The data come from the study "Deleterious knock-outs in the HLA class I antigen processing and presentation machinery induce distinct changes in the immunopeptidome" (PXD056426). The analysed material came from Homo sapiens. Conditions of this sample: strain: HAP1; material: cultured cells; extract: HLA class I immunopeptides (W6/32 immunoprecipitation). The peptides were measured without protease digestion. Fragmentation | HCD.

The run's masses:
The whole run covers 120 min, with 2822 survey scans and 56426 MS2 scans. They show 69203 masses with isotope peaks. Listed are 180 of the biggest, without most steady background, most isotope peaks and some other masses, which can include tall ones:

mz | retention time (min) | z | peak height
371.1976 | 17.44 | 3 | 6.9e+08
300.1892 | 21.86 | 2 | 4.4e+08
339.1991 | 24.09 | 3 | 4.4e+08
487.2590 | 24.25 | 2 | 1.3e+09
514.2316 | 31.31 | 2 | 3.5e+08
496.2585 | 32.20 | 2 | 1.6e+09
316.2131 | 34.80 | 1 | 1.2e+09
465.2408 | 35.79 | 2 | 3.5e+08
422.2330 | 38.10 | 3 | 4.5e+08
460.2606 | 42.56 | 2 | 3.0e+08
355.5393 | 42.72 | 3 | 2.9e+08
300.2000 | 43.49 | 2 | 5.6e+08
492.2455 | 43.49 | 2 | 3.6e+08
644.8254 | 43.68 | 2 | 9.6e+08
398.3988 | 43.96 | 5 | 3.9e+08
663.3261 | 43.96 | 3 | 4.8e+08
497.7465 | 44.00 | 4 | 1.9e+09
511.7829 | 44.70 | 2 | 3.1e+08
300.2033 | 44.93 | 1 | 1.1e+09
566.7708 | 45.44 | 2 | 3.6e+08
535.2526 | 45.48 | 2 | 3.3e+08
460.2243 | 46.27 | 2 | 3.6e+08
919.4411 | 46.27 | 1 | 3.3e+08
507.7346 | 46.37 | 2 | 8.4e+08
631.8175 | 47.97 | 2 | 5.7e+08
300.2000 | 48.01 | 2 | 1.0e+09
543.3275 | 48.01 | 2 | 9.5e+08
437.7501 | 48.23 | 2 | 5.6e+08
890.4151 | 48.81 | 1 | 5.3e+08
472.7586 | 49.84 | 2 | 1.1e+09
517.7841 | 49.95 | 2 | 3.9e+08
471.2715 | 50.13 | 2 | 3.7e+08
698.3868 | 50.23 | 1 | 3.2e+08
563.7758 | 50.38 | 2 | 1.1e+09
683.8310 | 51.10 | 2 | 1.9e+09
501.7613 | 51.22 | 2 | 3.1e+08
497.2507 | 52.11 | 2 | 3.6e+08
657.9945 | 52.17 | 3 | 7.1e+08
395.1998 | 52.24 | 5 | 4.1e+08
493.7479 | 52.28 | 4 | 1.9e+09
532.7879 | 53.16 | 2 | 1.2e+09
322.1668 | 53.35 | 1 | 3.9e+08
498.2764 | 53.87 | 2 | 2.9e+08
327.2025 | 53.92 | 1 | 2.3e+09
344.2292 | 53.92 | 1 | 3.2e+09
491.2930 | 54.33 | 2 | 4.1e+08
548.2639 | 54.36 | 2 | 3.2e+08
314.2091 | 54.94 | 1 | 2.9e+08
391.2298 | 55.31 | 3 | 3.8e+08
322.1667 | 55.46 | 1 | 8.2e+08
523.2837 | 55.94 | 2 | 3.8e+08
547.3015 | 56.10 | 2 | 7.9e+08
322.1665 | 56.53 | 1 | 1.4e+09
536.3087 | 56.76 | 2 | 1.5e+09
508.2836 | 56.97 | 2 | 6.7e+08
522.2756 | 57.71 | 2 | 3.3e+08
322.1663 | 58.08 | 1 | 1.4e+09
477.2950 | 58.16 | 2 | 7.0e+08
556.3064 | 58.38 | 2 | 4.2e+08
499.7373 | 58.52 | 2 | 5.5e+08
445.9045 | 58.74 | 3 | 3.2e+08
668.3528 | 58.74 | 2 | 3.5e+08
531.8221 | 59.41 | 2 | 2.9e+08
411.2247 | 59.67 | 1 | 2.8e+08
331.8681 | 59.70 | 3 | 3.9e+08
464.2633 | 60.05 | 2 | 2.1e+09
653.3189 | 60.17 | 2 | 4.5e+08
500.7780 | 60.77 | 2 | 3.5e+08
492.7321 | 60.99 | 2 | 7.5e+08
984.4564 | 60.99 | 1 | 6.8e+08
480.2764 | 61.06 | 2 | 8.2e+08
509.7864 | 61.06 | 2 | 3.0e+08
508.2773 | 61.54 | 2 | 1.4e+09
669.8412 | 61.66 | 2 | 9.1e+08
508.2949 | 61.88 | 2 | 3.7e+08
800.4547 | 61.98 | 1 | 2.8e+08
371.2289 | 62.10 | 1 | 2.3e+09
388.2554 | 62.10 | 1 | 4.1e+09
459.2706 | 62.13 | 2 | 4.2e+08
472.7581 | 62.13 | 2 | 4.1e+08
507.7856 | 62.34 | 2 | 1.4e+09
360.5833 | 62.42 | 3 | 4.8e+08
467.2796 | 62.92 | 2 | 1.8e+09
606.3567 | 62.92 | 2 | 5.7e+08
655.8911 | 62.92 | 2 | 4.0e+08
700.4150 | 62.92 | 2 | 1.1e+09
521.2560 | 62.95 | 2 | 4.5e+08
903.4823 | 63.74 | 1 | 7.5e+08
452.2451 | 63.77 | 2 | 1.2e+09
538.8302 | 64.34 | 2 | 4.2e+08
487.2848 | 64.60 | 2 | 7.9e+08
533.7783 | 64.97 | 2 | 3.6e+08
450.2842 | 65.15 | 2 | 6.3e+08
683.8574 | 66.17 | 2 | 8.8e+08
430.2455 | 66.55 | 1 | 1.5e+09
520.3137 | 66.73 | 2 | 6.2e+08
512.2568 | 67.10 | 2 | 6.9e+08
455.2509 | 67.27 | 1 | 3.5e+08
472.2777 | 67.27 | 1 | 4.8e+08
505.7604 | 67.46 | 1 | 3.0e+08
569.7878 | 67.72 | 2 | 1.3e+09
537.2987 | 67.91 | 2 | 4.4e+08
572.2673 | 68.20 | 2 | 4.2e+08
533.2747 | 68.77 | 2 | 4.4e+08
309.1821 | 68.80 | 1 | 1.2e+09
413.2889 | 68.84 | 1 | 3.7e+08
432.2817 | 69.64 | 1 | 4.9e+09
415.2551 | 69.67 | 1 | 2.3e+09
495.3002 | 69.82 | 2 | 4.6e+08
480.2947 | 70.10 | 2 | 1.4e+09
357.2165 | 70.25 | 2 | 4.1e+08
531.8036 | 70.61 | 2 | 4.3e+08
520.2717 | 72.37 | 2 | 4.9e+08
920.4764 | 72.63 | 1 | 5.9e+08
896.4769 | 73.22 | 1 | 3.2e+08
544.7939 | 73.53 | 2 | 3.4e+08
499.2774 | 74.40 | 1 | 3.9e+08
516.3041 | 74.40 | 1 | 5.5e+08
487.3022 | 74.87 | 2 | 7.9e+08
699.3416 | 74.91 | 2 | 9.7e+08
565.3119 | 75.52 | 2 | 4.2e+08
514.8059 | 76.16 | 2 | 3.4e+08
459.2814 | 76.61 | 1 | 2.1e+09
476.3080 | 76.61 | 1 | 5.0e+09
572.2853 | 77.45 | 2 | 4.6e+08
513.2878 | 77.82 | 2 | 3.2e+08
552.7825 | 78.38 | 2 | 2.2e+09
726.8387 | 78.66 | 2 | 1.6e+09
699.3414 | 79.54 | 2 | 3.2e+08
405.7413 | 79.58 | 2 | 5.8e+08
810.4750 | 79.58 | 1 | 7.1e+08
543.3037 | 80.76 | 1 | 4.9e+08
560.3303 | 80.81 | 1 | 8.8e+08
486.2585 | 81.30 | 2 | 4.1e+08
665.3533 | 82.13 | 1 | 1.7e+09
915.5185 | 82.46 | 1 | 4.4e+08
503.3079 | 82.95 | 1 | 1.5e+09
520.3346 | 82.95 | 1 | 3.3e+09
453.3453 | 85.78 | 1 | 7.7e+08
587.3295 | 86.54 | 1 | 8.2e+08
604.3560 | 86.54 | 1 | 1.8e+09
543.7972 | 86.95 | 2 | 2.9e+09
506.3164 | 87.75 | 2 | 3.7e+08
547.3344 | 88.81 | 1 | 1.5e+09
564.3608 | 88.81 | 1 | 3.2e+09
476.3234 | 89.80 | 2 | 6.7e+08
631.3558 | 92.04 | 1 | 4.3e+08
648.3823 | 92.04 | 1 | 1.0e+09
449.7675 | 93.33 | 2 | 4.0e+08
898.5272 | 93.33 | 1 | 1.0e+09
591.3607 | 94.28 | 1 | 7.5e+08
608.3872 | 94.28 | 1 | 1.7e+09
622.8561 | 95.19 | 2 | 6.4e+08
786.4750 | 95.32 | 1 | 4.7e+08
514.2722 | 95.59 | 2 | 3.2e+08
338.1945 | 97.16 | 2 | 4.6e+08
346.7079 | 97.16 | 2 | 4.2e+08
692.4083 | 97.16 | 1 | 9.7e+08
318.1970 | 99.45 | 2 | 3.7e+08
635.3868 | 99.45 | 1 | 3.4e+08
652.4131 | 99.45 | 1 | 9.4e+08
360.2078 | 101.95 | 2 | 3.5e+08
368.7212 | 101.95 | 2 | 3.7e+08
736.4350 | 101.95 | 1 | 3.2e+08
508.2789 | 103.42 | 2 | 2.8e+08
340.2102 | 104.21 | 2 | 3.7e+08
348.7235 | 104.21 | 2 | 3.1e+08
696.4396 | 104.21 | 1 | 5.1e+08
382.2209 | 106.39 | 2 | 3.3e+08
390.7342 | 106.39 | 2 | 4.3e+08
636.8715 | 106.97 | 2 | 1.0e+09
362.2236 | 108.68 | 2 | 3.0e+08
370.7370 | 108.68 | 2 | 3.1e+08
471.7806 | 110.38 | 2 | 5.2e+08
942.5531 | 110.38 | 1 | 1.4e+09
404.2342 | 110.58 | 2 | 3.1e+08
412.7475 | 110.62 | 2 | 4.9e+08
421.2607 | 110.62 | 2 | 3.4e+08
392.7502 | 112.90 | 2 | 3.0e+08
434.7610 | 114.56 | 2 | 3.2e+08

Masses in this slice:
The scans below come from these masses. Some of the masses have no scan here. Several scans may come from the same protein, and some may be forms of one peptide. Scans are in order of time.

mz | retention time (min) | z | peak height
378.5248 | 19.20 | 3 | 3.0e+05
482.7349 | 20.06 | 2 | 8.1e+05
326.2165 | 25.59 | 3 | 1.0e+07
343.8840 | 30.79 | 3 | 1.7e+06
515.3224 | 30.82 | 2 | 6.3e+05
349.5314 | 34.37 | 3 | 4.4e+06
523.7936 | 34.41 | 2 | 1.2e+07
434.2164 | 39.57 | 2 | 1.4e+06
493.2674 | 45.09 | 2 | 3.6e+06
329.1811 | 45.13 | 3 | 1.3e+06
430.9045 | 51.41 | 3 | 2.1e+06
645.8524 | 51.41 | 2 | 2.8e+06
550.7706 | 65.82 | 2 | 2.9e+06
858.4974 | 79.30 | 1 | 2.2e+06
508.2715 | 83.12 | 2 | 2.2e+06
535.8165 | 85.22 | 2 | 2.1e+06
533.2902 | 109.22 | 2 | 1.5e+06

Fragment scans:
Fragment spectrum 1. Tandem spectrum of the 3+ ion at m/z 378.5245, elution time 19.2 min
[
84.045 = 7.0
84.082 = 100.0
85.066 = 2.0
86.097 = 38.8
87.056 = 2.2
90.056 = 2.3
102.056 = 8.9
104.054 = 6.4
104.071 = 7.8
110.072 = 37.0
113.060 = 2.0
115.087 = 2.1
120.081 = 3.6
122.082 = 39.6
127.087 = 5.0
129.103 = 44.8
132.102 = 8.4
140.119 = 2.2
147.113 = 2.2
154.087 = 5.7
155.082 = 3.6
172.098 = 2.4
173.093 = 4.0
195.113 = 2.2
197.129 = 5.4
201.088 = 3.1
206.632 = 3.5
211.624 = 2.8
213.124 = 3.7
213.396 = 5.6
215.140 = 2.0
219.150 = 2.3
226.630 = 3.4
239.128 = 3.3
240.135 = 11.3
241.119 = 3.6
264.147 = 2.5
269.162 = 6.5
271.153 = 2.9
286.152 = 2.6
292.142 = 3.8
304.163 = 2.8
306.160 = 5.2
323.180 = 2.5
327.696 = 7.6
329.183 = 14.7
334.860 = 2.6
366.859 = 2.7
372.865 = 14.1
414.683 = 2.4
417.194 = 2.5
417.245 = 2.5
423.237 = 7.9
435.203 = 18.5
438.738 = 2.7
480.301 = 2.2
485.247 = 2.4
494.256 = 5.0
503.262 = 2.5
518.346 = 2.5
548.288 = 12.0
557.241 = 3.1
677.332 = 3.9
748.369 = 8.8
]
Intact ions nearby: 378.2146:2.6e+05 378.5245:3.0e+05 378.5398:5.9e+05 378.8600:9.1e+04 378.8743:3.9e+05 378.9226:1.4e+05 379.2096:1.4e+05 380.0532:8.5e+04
Assignments: {"132.102": "y1", "269.162": "y2", "423.237": "y4", "329.183": "b3", "240.135": "b2-H2O", "241.119": "b2-NH3", "557.241": "b5-NH3", "292.142": "internal-HPG", "84.045": "immonium E-H2O", "84.082": "immonium K-NH3", "86.097": "immonium L/I", "87.056": "immonium N", "102.056": "immonium E", "104.054": "immonium M", "110.072": "immonium H"}
Top hit: KEAMNHPGHL [90%]
Likely co-fragmented peptide: KEKAEIERM, charge 3, m/z 378.54; its peaks: y2 306.160, y3 435.203, y4 548.288, y5 677.332, y6 748.369

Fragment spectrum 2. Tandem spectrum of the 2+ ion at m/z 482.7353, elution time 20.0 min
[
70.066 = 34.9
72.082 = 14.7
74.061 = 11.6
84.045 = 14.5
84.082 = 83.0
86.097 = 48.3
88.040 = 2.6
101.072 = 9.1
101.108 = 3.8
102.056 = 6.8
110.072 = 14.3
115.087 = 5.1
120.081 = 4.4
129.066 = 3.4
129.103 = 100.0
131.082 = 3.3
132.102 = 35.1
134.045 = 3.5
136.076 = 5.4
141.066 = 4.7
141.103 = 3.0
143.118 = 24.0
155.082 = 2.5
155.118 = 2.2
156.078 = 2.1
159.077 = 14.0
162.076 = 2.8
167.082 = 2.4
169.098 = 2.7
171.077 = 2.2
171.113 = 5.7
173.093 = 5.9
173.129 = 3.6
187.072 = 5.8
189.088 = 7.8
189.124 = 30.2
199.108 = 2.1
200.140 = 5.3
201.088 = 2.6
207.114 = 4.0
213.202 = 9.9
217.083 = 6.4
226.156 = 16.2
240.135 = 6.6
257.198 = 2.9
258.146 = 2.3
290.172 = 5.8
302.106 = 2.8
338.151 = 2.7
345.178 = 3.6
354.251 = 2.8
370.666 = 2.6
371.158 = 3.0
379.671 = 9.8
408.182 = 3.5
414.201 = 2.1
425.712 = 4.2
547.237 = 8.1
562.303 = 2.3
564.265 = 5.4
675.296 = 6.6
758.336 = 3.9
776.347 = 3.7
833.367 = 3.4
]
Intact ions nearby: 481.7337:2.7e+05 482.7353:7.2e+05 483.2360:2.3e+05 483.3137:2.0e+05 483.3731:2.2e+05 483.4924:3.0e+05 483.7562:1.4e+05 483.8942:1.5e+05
Assignments: {"132.102": "y1", "189.124": "y2", "290.172": "y3", "258.146": "b2", "345.178": "b3", "547.237": "b5", "675.296": "b6", "338.151": "b6(2+)", "776.347": "b7", "833.367": "b8", "171.113": "y2-H2O", "240.135": "b2-H2O", "414.201": "b4-H2O", "758.336": "b7-H2O", "379.671": "b7-H2O(2+)", "408.182": "b8-H2O(2+)", "101.108": "a1", "74.061": "immonium T", "84.045": "immonium E-H2O", "84.082": "immonium K-NH3", "86.097": "immonium L/I", "88.040": "immonium D", "101.072": "immonium Q", "102.056": "immonium E"}
Top hit: KESSDQTGI [99%]

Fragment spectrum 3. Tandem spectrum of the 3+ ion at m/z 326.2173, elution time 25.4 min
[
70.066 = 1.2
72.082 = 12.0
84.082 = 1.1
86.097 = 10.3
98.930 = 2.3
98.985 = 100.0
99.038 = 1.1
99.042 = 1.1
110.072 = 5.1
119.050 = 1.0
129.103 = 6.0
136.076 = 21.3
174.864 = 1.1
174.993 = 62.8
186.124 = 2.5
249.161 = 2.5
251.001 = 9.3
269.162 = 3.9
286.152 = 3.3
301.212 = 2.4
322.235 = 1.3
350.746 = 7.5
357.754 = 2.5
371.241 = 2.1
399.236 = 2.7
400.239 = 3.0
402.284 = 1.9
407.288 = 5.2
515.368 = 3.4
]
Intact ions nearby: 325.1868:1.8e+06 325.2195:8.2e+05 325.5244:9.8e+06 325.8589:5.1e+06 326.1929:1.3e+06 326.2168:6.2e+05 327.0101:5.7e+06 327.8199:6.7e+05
Assignments: {"402.284": "y3", "515.368": "y4", "322.235": "y5(2+)", "350.746": "y6(2+)", "407.288": "y7(2+)", "249.161": "a2", "72.082": "immonium V", "84.082": "immonium K-NH3", "86.097": "immonium L/I", "136.076": "immonium Y"}
Top hit: YLGKIKRV [75%]; YAVKIRVK [20%]

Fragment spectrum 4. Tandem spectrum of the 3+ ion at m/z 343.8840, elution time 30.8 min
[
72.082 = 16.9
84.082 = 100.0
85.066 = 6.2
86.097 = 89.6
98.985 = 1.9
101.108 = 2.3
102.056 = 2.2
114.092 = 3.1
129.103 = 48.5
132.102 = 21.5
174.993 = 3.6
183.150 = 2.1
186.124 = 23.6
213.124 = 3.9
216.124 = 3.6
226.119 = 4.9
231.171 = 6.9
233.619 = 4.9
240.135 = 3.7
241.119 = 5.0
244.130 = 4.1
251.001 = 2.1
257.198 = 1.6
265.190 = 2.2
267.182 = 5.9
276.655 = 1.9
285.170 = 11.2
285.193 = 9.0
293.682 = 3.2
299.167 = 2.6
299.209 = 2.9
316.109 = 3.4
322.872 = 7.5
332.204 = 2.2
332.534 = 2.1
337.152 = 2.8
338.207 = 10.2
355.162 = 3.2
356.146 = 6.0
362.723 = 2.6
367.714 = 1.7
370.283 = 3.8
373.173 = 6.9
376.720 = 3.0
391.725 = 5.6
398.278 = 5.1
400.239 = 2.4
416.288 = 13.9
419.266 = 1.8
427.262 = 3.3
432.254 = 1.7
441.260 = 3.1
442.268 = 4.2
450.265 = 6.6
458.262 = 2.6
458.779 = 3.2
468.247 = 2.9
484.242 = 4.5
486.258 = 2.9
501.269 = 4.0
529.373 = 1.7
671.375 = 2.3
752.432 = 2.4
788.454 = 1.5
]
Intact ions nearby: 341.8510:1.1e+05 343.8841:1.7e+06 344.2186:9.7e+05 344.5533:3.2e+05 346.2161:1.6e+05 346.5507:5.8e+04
Assignments: {"132.102": "y1", "231.171": "y2", "416.288": "y4", "529.373": "y5", "265.190": "y5(2+)", "373.173": "b3", "501.269": "b4", "671.375": "b6", "400.239": "b7(2+)", "114.092": "y1-H2O", "398.278": "y4-H2O", "442.268": "y8-H2O(2+)", "240.135": "b2-H2O", "241.119": "b2-NH3", "355.162": "b3-H2O", "356.146": "b3-NH3", "484.242": "b4-NH3", "299.167": "b5-NH3(2+)", "391.725": "b7-NH3(2+)", "441.260": "b8-NH3(2+)", "101.108": "a1", "338.207": "p-NH3(3+)", "186.124": "internal-GK", "244.130": "internal-DK", "285.193": "internal-GKV", "299.209": "internal-KIG", "486.258": "internal-EDKI", "72.082": "immonium V", "84.082": "immonium K-NH3", "86.097": "immonium L/I", "102.056": "immonium E"}
Top hit: KEDKIGKVL [98%]

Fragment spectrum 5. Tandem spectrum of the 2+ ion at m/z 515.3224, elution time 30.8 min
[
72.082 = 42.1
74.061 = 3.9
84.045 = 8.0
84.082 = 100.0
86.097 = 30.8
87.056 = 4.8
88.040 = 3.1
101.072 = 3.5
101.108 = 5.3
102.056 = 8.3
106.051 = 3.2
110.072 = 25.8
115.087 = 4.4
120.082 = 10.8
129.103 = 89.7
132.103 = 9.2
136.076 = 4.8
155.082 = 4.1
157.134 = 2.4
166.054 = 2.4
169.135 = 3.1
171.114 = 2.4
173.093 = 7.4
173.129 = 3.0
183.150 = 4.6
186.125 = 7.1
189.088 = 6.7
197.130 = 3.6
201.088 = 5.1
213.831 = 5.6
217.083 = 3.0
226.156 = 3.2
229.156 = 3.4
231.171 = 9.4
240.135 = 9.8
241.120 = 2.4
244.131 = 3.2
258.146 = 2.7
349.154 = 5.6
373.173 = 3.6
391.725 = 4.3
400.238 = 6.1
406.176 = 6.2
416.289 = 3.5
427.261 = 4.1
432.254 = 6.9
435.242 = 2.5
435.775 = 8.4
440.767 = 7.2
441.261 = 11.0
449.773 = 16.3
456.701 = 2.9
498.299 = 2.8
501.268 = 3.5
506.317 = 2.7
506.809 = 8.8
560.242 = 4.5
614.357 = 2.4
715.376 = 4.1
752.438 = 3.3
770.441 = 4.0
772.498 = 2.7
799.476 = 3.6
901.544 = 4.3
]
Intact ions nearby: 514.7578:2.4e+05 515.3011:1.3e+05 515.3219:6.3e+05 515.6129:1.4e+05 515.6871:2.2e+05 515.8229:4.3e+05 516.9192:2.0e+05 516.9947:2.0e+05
Same neutral mass as scan 4, in a different charge state and at about the same time. Shared peaks include that scan's b3, b4, b7(2+), y1, y2 and y4.
Assignments: {"132.103": "y1", "231.171": "y2", "416.289": "y4", "772.498": "y7", "901.544": "y8", "258.146": "b2", "373.173": "b3", "501.268": "b4", "614.357": "b5", "799.476": "b7", "400.238": "b7(2+)", "449.773": "b8(2+)", "240.135": "b2-H2O", "241.120": "b2-NH3", "391.725": "b7-NH3(2+)", "440.767": "b8-H2O(2+)", "441.261": "b8-NH3(2+)", "101.108": "a1", "506.317": "p-H2O(2+)", "506.809": "p-NH3(2+)", "72.082": "immonium V", "84.045": "immonium E-H2O", "84.082": "immonium K-NH3", "86.097": "immonium L/I", "88.040": "immonium D", "102.056": "immonium E"}
Top hit: KEDKIGKVL [98%]

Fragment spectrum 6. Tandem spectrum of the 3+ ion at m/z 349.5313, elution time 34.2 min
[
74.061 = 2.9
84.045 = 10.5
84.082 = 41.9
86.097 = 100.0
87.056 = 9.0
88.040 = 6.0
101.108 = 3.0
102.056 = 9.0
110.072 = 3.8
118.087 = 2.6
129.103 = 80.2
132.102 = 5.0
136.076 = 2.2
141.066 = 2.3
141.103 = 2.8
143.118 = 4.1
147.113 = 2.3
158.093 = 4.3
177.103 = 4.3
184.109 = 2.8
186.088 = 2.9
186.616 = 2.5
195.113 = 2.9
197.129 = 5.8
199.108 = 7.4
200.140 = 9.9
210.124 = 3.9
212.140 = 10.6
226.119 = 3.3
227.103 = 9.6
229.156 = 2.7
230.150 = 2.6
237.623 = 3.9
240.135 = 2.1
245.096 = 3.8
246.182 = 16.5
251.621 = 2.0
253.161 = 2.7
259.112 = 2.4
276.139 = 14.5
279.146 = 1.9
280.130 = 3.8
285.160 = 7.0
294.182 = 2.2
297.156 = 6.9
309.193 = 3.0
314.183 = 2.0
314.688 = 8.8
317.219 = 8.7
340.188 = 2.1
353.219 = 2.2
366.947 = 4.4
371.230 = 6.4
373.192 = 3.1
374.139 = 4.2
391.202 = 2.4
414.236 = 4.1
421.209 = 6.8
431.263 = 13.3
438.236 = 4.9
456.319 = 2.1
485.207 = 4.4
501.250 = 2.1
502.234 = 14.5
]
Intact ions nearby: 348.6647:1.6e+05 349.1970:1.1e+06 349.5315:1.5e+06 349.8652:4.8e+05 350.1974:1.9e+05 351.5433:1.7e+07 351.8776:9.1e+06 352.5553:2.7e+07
Assignments: {"118.087": "y1", "246.182": "y2", "371.230": "b3", "229.156": "y2-NH3", "240.135": "b2-H2O", "353.219": "b3-H2O", "101.108": "a1", "230.150": "a2", "74.061": "immonium T", "84.045": "immonium E-H2O", "84.082": "immonium K-NH3", "86.097": "immonium L/I", "88.040": "immonium D", "102.056": "immonium E"}
Top hit: KEIVDDTKV [90%]

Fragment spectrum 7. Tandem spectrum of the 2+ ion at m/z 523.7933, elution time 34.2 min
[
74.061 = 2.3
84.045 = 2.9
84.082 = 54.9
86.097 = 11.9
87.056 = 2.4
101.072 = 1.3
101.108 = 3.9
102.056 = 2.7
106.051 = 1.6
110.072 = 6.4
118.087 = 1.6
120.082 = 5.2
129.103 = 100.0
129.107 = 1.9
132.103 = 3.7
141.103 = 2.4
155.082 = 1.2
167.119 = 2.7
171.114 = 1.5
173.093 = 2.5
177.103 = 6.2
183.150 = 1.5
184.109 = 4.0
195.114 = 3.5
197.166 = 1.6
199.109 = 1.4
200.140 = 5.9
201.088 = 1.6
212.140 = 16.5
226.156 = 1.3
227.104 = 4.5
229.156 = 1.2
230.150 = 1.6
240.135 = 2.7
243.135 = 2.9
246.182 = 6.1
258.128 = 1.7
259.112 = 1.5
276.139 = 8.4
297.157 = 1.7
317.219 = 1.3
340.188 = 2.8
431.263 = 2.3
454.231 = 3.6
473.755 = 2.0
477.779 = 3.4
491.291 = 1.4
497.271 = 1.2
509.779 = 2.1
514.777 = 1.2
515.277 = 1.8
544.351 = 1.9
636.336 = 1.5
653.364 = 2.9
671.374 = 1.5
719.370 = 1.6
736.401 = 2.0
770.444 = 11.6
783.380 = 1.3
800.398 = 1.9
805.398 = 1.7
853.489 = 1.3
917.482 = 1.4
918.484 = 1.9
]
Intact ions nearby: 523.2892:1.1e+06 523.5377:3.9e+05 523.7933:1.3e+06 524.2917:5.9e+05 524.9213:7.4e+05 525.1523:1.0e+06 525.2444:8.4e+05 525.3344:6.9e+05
Assignments: {"118.087": "y1", "246.182": "y2", "918.484": "y8", "229.156": "y2-NH3", "240.135": "b2-H2O", "783.380": "b7-H2O", "101.108": "a1", "230.150": "a2", "514.777": "p-H2O(2+)", "515.277": "p-NH3(2+)", "74.061": "immonium T", "84.045": "immonium E-H2O", "84.082": "immonium K-NH3", "86.097": "immonium L/I", "102.056": "immonium E"}
Top hit: KEIVDDTKV [90%]

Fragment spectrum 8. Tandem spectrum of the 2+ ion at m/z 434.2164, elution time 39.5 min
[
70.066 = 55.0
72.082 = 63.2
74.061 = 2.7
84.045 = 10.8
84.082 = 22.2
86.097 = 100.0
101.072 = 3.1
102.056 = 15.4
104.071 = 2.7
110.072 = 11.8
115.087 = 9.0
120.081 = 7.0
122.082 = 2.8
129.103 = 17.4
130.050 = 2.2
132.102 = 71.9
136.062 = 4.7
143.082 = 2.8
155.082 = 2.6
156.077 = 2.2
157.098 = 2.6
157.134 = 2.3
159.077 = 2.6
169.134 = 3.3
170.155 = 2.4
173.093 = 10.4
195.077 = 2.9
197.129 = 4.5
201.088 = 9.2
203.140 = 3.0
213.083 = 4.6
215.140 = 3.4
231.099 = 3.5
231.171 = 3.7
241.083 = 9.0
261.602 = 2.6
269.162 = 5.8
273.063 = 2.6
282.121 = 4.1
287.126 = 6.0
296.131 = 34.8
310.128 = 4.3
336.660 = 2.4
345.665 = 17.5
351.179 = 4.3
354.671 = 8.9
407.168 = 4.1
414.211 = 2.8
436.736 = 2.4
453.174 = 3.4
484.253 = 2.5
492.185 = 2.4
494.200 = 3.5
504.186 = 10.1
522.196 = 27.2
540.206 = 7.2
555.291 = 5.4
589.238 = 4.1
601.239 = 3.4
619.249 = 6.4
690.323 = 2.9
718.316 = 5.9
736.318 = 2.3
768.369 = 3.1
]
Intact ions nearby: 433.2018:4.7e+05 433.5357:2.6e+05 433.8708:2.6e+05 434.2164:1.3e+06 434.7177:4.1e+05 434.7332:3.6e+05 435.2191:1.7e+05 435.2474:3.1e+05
Assignments: {"132.102": "y1", "231.171": "y2", "453.174": "b4", "540.206": "b5", "241.083": "b2-H2O", "522.196": "b5-H2O", "261.602": "b5-H2O(2+)", "619.249": "b6-H2O", "310.128": "b6-H2O(2+)", "718.316": "b7-H2O", "102.056": "a1", "231.099": "a2", "169.134": "internal-PV-CO", "197.129": "internal-PV", "282.121": "internal-GHS", "70.066": "immonium P", "72.082": "immonium V", "84.045": "immonium E-H2O", "86.097": "immonium L/I", "110.072": "immonium H"}
Top hit: EEGHSPVL [99%]

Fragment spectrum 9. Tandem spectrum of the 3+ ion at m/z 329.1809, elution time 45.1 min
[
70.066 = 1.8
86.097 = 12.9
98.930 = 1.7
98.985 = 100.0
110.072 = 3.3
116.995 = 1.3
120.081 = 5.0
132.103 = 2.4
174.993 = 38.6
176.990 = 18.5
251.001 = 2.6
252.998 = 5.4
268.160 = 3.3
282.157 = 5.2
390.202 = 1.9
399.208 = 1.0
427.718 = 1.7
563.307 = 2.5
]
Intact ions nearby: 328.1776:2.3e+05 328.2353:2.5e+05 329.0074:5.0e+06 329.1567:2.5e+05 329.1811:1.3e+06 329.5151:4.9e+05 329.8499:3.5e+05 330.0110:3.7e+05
Assignments: {"132.103": "y1", "563.307": "b5", "282.157": "b5(2+)", "399.208": "b7(2+)", "427.718": "b8(2+)", "390.202": "b7-H2O(2+)", "70.066": "immonium P", "86.097": "immonium L/I", "110.072": "immonium H", "120.081": "immonium F"}
Top hit: RATPHFSGL [90%]

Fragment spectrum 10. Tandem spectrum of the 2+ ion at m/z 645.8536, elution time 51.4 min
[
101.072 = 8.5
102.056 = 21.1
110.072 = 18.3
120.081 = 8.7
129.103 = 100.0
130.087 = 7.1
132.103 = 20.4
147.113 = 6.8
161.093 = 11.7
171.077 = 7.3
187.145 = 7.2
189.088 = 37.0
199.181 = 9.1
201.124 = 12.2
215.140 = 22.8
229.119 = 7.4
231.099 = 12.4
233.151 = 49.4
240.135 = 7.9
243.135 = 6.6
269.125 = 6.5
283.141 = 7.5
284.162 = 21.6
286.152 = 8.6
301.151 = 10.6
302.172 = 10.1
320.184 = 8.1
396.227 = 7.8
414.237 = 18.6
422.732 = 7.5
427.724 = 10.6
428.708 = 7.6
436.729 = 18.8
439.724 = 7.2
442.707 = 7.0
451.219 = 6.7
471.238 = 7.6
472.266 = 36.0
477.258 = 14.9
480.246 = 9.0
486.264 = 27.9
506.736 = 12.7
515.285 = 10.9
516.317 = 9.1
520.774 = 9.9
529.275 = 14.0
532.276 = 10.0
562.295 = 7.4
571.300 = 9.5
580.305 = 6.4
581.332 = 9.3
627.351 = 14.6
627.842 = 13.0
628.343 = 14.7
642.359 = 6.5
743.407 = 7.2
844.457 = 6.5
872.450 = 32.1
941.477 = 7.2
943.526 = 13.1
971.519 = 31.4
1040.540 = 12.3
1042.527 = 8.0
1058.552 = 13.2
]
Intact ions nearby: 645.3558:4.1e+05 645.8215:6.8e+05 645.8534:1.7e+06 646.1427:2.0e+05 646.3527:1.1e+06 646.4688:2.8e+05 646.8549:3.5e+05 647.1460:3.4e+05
Assignments: {"132.103": "y1", "233.151": "y2", "320.184": "y3", "286.152": "b2", "529.275": "b4", "642.359": "b5", "743.407": "b6", "872.450": "b7", "436.729": "b7(2+)", "971.519": "b8", "486.264": "b8(2+)", "1058.552": "b9", "580.305": "b10(2+)", "215.140": "y2-H2O", "302.172": "y3-H2O", "269.125": "b2-NH3", "427.724": "b7-H2O(2+)", "477.258": "b8-H2O(2+)", "1040.540": "b9-H2O", "520.774": "b9-H2O(2+)", "571.300": "b10-H2O(2+)", "844.457": "a7", "943.526": "a8", "102.056": "immonium E"}
Top hit: REKDLTEVSTL [99%]

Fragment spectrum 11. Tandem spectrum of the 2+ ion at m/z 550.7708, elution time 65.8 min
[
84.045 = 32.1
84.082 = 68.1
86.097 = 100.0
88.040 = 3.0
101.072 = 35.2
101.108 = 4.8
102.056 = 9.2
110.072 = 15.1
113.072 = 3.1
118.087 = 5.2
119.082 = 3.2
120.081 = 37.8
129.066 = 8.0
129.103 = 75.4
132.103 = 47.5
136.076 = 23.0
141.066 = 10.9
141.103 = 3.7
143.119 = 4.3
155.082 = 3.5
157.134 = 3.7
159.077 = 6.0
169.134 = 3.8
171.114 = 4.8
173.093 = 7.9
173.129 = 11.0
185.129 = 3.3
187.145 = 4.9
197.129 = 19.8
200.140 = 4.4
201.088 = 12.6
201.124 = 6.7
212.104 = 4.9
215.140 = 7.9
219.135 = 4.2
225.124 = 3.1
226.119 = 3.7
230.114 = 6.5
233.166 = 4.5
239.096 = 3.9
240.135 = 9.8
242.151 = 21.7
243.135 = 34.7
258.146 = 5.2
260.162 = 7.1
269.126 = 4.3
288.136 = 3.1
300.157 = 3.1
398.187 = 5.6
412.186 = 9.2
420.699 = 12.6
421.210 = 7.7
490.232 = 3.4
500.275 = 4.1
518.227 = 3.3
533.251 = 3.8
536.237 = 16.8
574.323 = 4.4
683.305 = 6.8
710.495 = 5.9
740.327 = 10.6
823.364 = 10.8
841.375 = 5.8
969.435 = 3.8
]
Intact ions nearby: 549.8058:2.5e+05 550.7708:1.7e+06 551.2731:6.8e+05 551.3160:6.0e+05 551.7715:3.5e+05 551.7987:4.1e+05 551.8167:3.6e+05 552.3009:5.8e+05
Assignments: {"132.103": "y1", "260.162": "y2", "258.146": "b2", "421.210": "b3", "536.237": "b4", "683.305": "b5", "740.327": "b6", "841.375": "b7", "969.435": "b8", "242.151": "y2-H2O", "243.135": "y2-NH3", "240.135": "b2-H2O", "518.227": "b4-H2O", "823.364": "b7-H2O", "412.186": "b7-H2O(2+)", "101.108": "a1", "141.066": "internal-GT-H2O", "159.077": "internal-GT", "212.104": "internal-TQ-H2O", "230.114": "internal-TQ", "84.045": "immonium E-H2O", "84.082": "immonium K-NH3", "86.097": "immonium L/I", "88.040": "immonium D", "101.072": "immonium Q", "102.056": "immonium E", "120.081": "immonium F", "136.076": "immonium Y"}
Top hit: KEYDFGTQL [99%]

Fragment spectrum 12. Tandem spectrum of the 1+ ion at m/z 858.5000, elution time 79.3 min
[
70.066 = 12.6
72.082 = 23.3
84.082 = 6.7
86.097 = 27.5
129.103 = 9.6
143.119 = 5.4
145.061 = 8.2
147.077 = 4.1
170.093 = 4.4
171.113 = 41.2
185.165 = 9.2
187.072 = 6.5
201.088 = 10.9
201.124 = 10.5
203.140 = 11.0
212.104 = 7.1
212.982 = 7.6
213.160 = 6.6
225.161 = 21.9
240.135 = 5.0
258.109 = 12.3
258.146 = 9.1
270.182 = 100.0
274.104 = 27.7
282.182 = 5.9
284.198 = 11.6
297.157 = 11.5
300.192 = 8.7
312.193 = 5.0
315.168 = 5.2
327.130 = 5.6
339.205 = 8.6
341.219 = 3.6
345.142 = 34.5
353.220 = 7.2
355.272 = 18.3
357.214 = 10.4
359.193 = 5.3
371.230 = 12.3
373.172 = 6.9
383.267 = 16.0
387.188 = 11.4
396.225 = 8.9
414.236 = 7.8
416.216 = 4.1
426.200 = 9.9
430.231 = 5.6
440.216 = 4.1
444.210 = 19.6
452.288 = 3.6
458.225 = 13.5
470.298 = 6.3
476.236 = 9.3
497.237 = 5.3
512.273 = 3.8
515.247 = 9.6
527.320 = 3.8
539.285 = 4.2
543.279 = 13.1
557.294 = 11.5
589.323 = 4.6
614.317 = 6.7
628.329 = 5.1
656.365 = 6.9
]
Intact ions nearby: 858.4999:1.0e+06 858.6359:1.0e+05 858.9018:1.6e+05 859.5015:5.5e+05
Assignments: {"203.140": "y2", "476.236": "y5", "589.323": "y6", "171.113": "b2", "270.182": "b3", "383.267": "b4", "470.298": "b5", "527.320": "b6", "656.365": "b7", "458.225": "y5-H2O", "452.288": "b5-H2O", "143.119": "a2", "355.272": "a4", "240.135": "internal-ISG-H2O", "258.109": "internal-GEA", "258.146": "internal-ISG", "274.104": "internal-SGE", "282.182": "internal-VIS-H2O", "284.198": "internal-AVI", "300.192": "internal-VIS", "345.142": "internal-SGEA", "357.214": "internal-VISG", "371.230": "internal-AVIS", "387.188": "internal-ISGE", "72.082": "immonium V", "86.097": "immonium L/I"}
Top hit: VAVISGEAL [98%]

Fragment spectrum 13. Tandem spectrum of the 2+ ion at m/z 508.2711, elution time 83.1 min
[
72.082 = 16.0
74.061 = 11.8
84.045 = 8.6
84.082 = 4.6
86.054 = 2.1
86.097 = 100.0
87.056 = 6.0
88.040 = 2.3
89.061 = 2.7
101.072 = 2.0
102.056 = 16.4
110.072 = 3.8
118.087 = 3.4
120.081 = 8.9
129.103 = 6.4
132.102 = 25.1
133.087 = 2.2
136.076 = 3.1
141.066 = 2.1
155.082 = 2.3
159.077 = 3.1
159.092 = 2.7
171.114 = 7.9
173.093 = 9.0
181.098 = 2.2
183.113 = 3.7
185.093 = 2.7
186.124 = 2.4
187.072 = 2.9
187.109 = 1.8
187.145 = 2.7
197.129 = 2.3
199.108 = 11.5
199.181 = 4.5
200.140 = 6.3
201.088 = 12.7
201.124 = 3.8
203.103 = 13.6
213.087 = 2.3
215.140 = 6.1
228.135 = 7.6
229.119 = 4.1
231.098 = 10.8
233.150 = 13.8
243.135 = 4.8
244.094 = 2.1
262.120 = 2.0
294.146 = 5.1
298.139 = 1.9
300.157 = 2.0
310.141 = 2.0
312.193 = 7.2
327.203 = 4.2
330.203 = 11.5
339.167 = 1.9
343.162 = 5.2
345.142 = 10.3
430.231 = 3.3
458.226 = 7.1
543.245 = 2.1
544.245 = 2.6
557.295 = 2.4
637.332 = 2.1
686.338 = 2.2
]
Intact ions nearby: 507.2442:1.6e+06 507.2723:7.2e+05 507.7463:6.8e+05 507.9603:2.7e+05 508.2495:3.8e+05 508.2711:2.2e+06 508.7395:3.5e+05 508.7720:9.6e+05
Assignments: {"132.102": "y1", "233.150": "y2", "330.203": "y3", "231.098": "b2", "345.142": "b3", "458.226": "b4", "557.295": "b5", "686.338": "b6", "215.140": "y2-H2O", "312.193": "y3-H2O", "213.087": "b2-H2O", "74.061": "a1", "203.103": "a2", "430.231": "a4", "171.114": "internal-PT-CO", "181.098": "internal-PT-H2O", "199.108": "internal-PT", "200.140": "internal-NL-CO", "201.124": "internal-VE-CO", "228.135": "internal-NL", "229.119": "internal-VE", "244.094": "internal-EN", "327.203": "internal-NLV", "72.082": "immonium V", "84.045": "immonium E-H2O", "86.097": "immonium L/I", "87.056": "immonium N", "102.056": "immonium E"}
Top hit: TENLVEPTL [99%]

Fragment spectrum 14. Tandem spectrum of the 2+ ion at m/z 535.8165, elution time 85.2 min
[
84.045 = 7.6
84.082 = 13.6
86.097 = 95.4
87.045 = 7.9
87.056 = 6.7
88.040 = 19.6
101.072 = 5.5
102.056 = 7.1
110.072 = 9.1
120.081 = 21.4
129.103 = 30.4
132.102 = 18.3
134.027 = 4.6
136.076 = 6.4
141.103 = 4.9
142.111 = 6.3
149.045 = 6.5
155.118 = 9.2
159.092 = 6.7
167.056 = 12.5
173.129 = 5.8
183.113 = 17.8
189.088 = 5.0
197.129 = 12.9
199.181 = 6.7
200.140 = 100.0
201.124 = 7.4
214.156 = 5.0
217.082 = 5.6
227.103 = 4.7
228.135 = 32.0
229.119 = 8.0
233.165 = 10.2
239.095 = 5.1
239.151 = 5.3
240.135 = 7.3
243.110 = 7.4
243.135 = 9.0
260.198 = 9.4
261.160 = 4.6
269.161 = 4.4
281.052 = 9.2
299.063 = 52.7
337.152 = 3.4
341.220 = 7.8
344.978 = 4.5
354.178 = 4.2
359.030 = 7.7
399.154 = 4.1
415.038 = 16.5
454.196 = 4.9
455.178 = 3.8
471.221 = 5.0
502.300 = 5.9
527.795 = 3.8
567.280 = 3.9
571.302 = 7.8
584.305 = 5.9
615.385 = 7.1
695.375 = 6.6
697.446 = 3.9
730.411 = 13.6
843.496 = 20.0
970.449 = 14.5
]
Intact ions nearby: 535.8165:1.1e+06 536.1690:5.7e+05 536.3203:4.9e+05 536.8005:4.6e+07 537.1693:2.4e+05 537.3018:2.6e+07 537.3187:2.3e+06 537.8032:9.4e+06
Assignments: {"132.102": "y1", "260.198": "y2", "502.300": "y4", "615.385": "y5", "730.411": "y6", "843.496": "y7", "228.135": "b2", "341.220": "b3", "87.056": "a1", "200.140": "a2", "471.221": "internal-DLNQ", "84.045": "immonium Q-NH3", "84.082": "immonium K-NH3", "86.097": "immonium L/I", "88.040": "immonium D", "101.072": "immonium Q"}
Top hit: NLLDLNQKL [99%]

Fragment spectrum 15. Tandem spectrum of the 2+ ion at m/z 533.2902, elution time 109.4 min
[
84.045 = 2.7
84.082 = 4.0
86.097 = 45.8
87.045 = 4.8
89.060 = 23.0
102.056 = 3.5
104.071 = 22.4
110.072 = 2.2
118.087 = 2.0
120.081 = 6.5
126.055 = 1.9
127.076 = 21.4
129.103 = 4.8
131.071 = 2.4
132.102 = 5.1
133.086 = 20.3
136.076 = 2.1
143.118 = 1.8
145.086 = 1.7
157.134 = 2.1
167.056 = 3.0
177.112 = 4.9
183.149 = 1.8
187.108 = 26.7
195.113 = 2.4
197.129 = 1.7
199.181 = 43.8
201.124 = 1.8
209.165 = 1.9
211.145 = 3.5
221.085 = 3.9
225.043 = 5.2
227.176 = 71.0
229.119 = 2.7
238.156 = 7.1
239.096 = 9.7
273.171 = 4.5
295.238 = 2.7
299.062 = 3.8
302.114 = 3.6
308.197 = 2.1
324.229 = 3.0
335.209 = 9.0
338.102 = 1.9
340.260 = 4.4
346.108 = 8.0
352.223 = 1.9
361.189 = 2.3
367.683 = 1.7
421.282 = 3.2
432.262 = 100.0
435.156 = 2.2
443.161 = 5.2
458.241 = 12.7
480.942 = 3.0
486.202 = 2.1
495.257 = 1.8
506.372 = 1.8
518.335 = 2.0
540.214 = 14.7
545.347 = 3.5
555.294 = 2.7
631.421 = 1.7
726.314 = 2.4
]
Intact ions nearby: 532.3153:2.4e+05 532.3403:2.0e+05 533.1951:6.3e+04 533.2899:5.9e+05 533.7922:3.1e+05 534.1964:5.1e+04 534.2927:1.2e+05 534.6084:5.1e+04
Assignments: nothing assigned
Top hit: no peptide assigned

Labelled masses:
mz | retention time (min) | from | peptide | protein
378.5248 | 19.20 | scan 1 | KEAMNHPGHL | DHFR
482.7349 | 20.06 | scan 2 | KESSDQTGI | USP1
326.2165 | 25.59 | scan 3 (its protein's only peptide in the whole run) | YLGKIKRV (uncertain) | PHF19, if the peptide is right (rests on one peptide)
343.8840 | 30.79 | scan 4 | KEDKIGKVL | CCDC77
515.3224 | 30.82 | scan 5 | KEDKIGKVL | CCDC77
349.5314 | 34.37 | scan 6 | KEIVDDTKV | ZNHIT6
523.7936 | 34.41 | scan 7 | KEIVDDTKV | ZNHIT6
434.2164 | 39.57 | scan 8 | EEGHSPVL | MDC1
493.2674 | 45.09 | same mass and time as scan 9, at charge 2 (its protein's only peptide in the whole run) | RATPHFSGL | TUFM (rests on one peptide)
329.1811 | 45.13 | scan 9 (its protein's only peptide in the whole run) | RATPHFSGL | TUFM (rests on one peptide)
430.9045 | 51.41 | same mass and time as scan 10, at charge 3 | REKDLTEVSTL | APPL2
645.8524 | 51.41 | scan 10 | REKDLTEVSTL | APPL2
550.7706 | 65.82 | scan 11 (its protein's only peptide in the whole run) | KEYDFGTQL | RNF220 (rests on one peptide)
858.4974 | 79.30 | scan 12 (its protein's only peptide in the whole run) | VAVISGEAL | PIR (rests on one peptide)
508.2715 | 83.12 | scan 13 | TENLVEPTL | BLTP2
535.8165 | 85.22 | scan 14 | NLLDLNQKL | BLTP2
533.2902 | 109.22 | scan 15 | unlabelled | -

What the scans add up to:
- Scans 13 and 14: 2 peptides of Bridge-like lipid transfer protein family member 2 (BLTP2, Q14667). These scans cover residues 258-266 and 1850-1858 of its 2235 residues.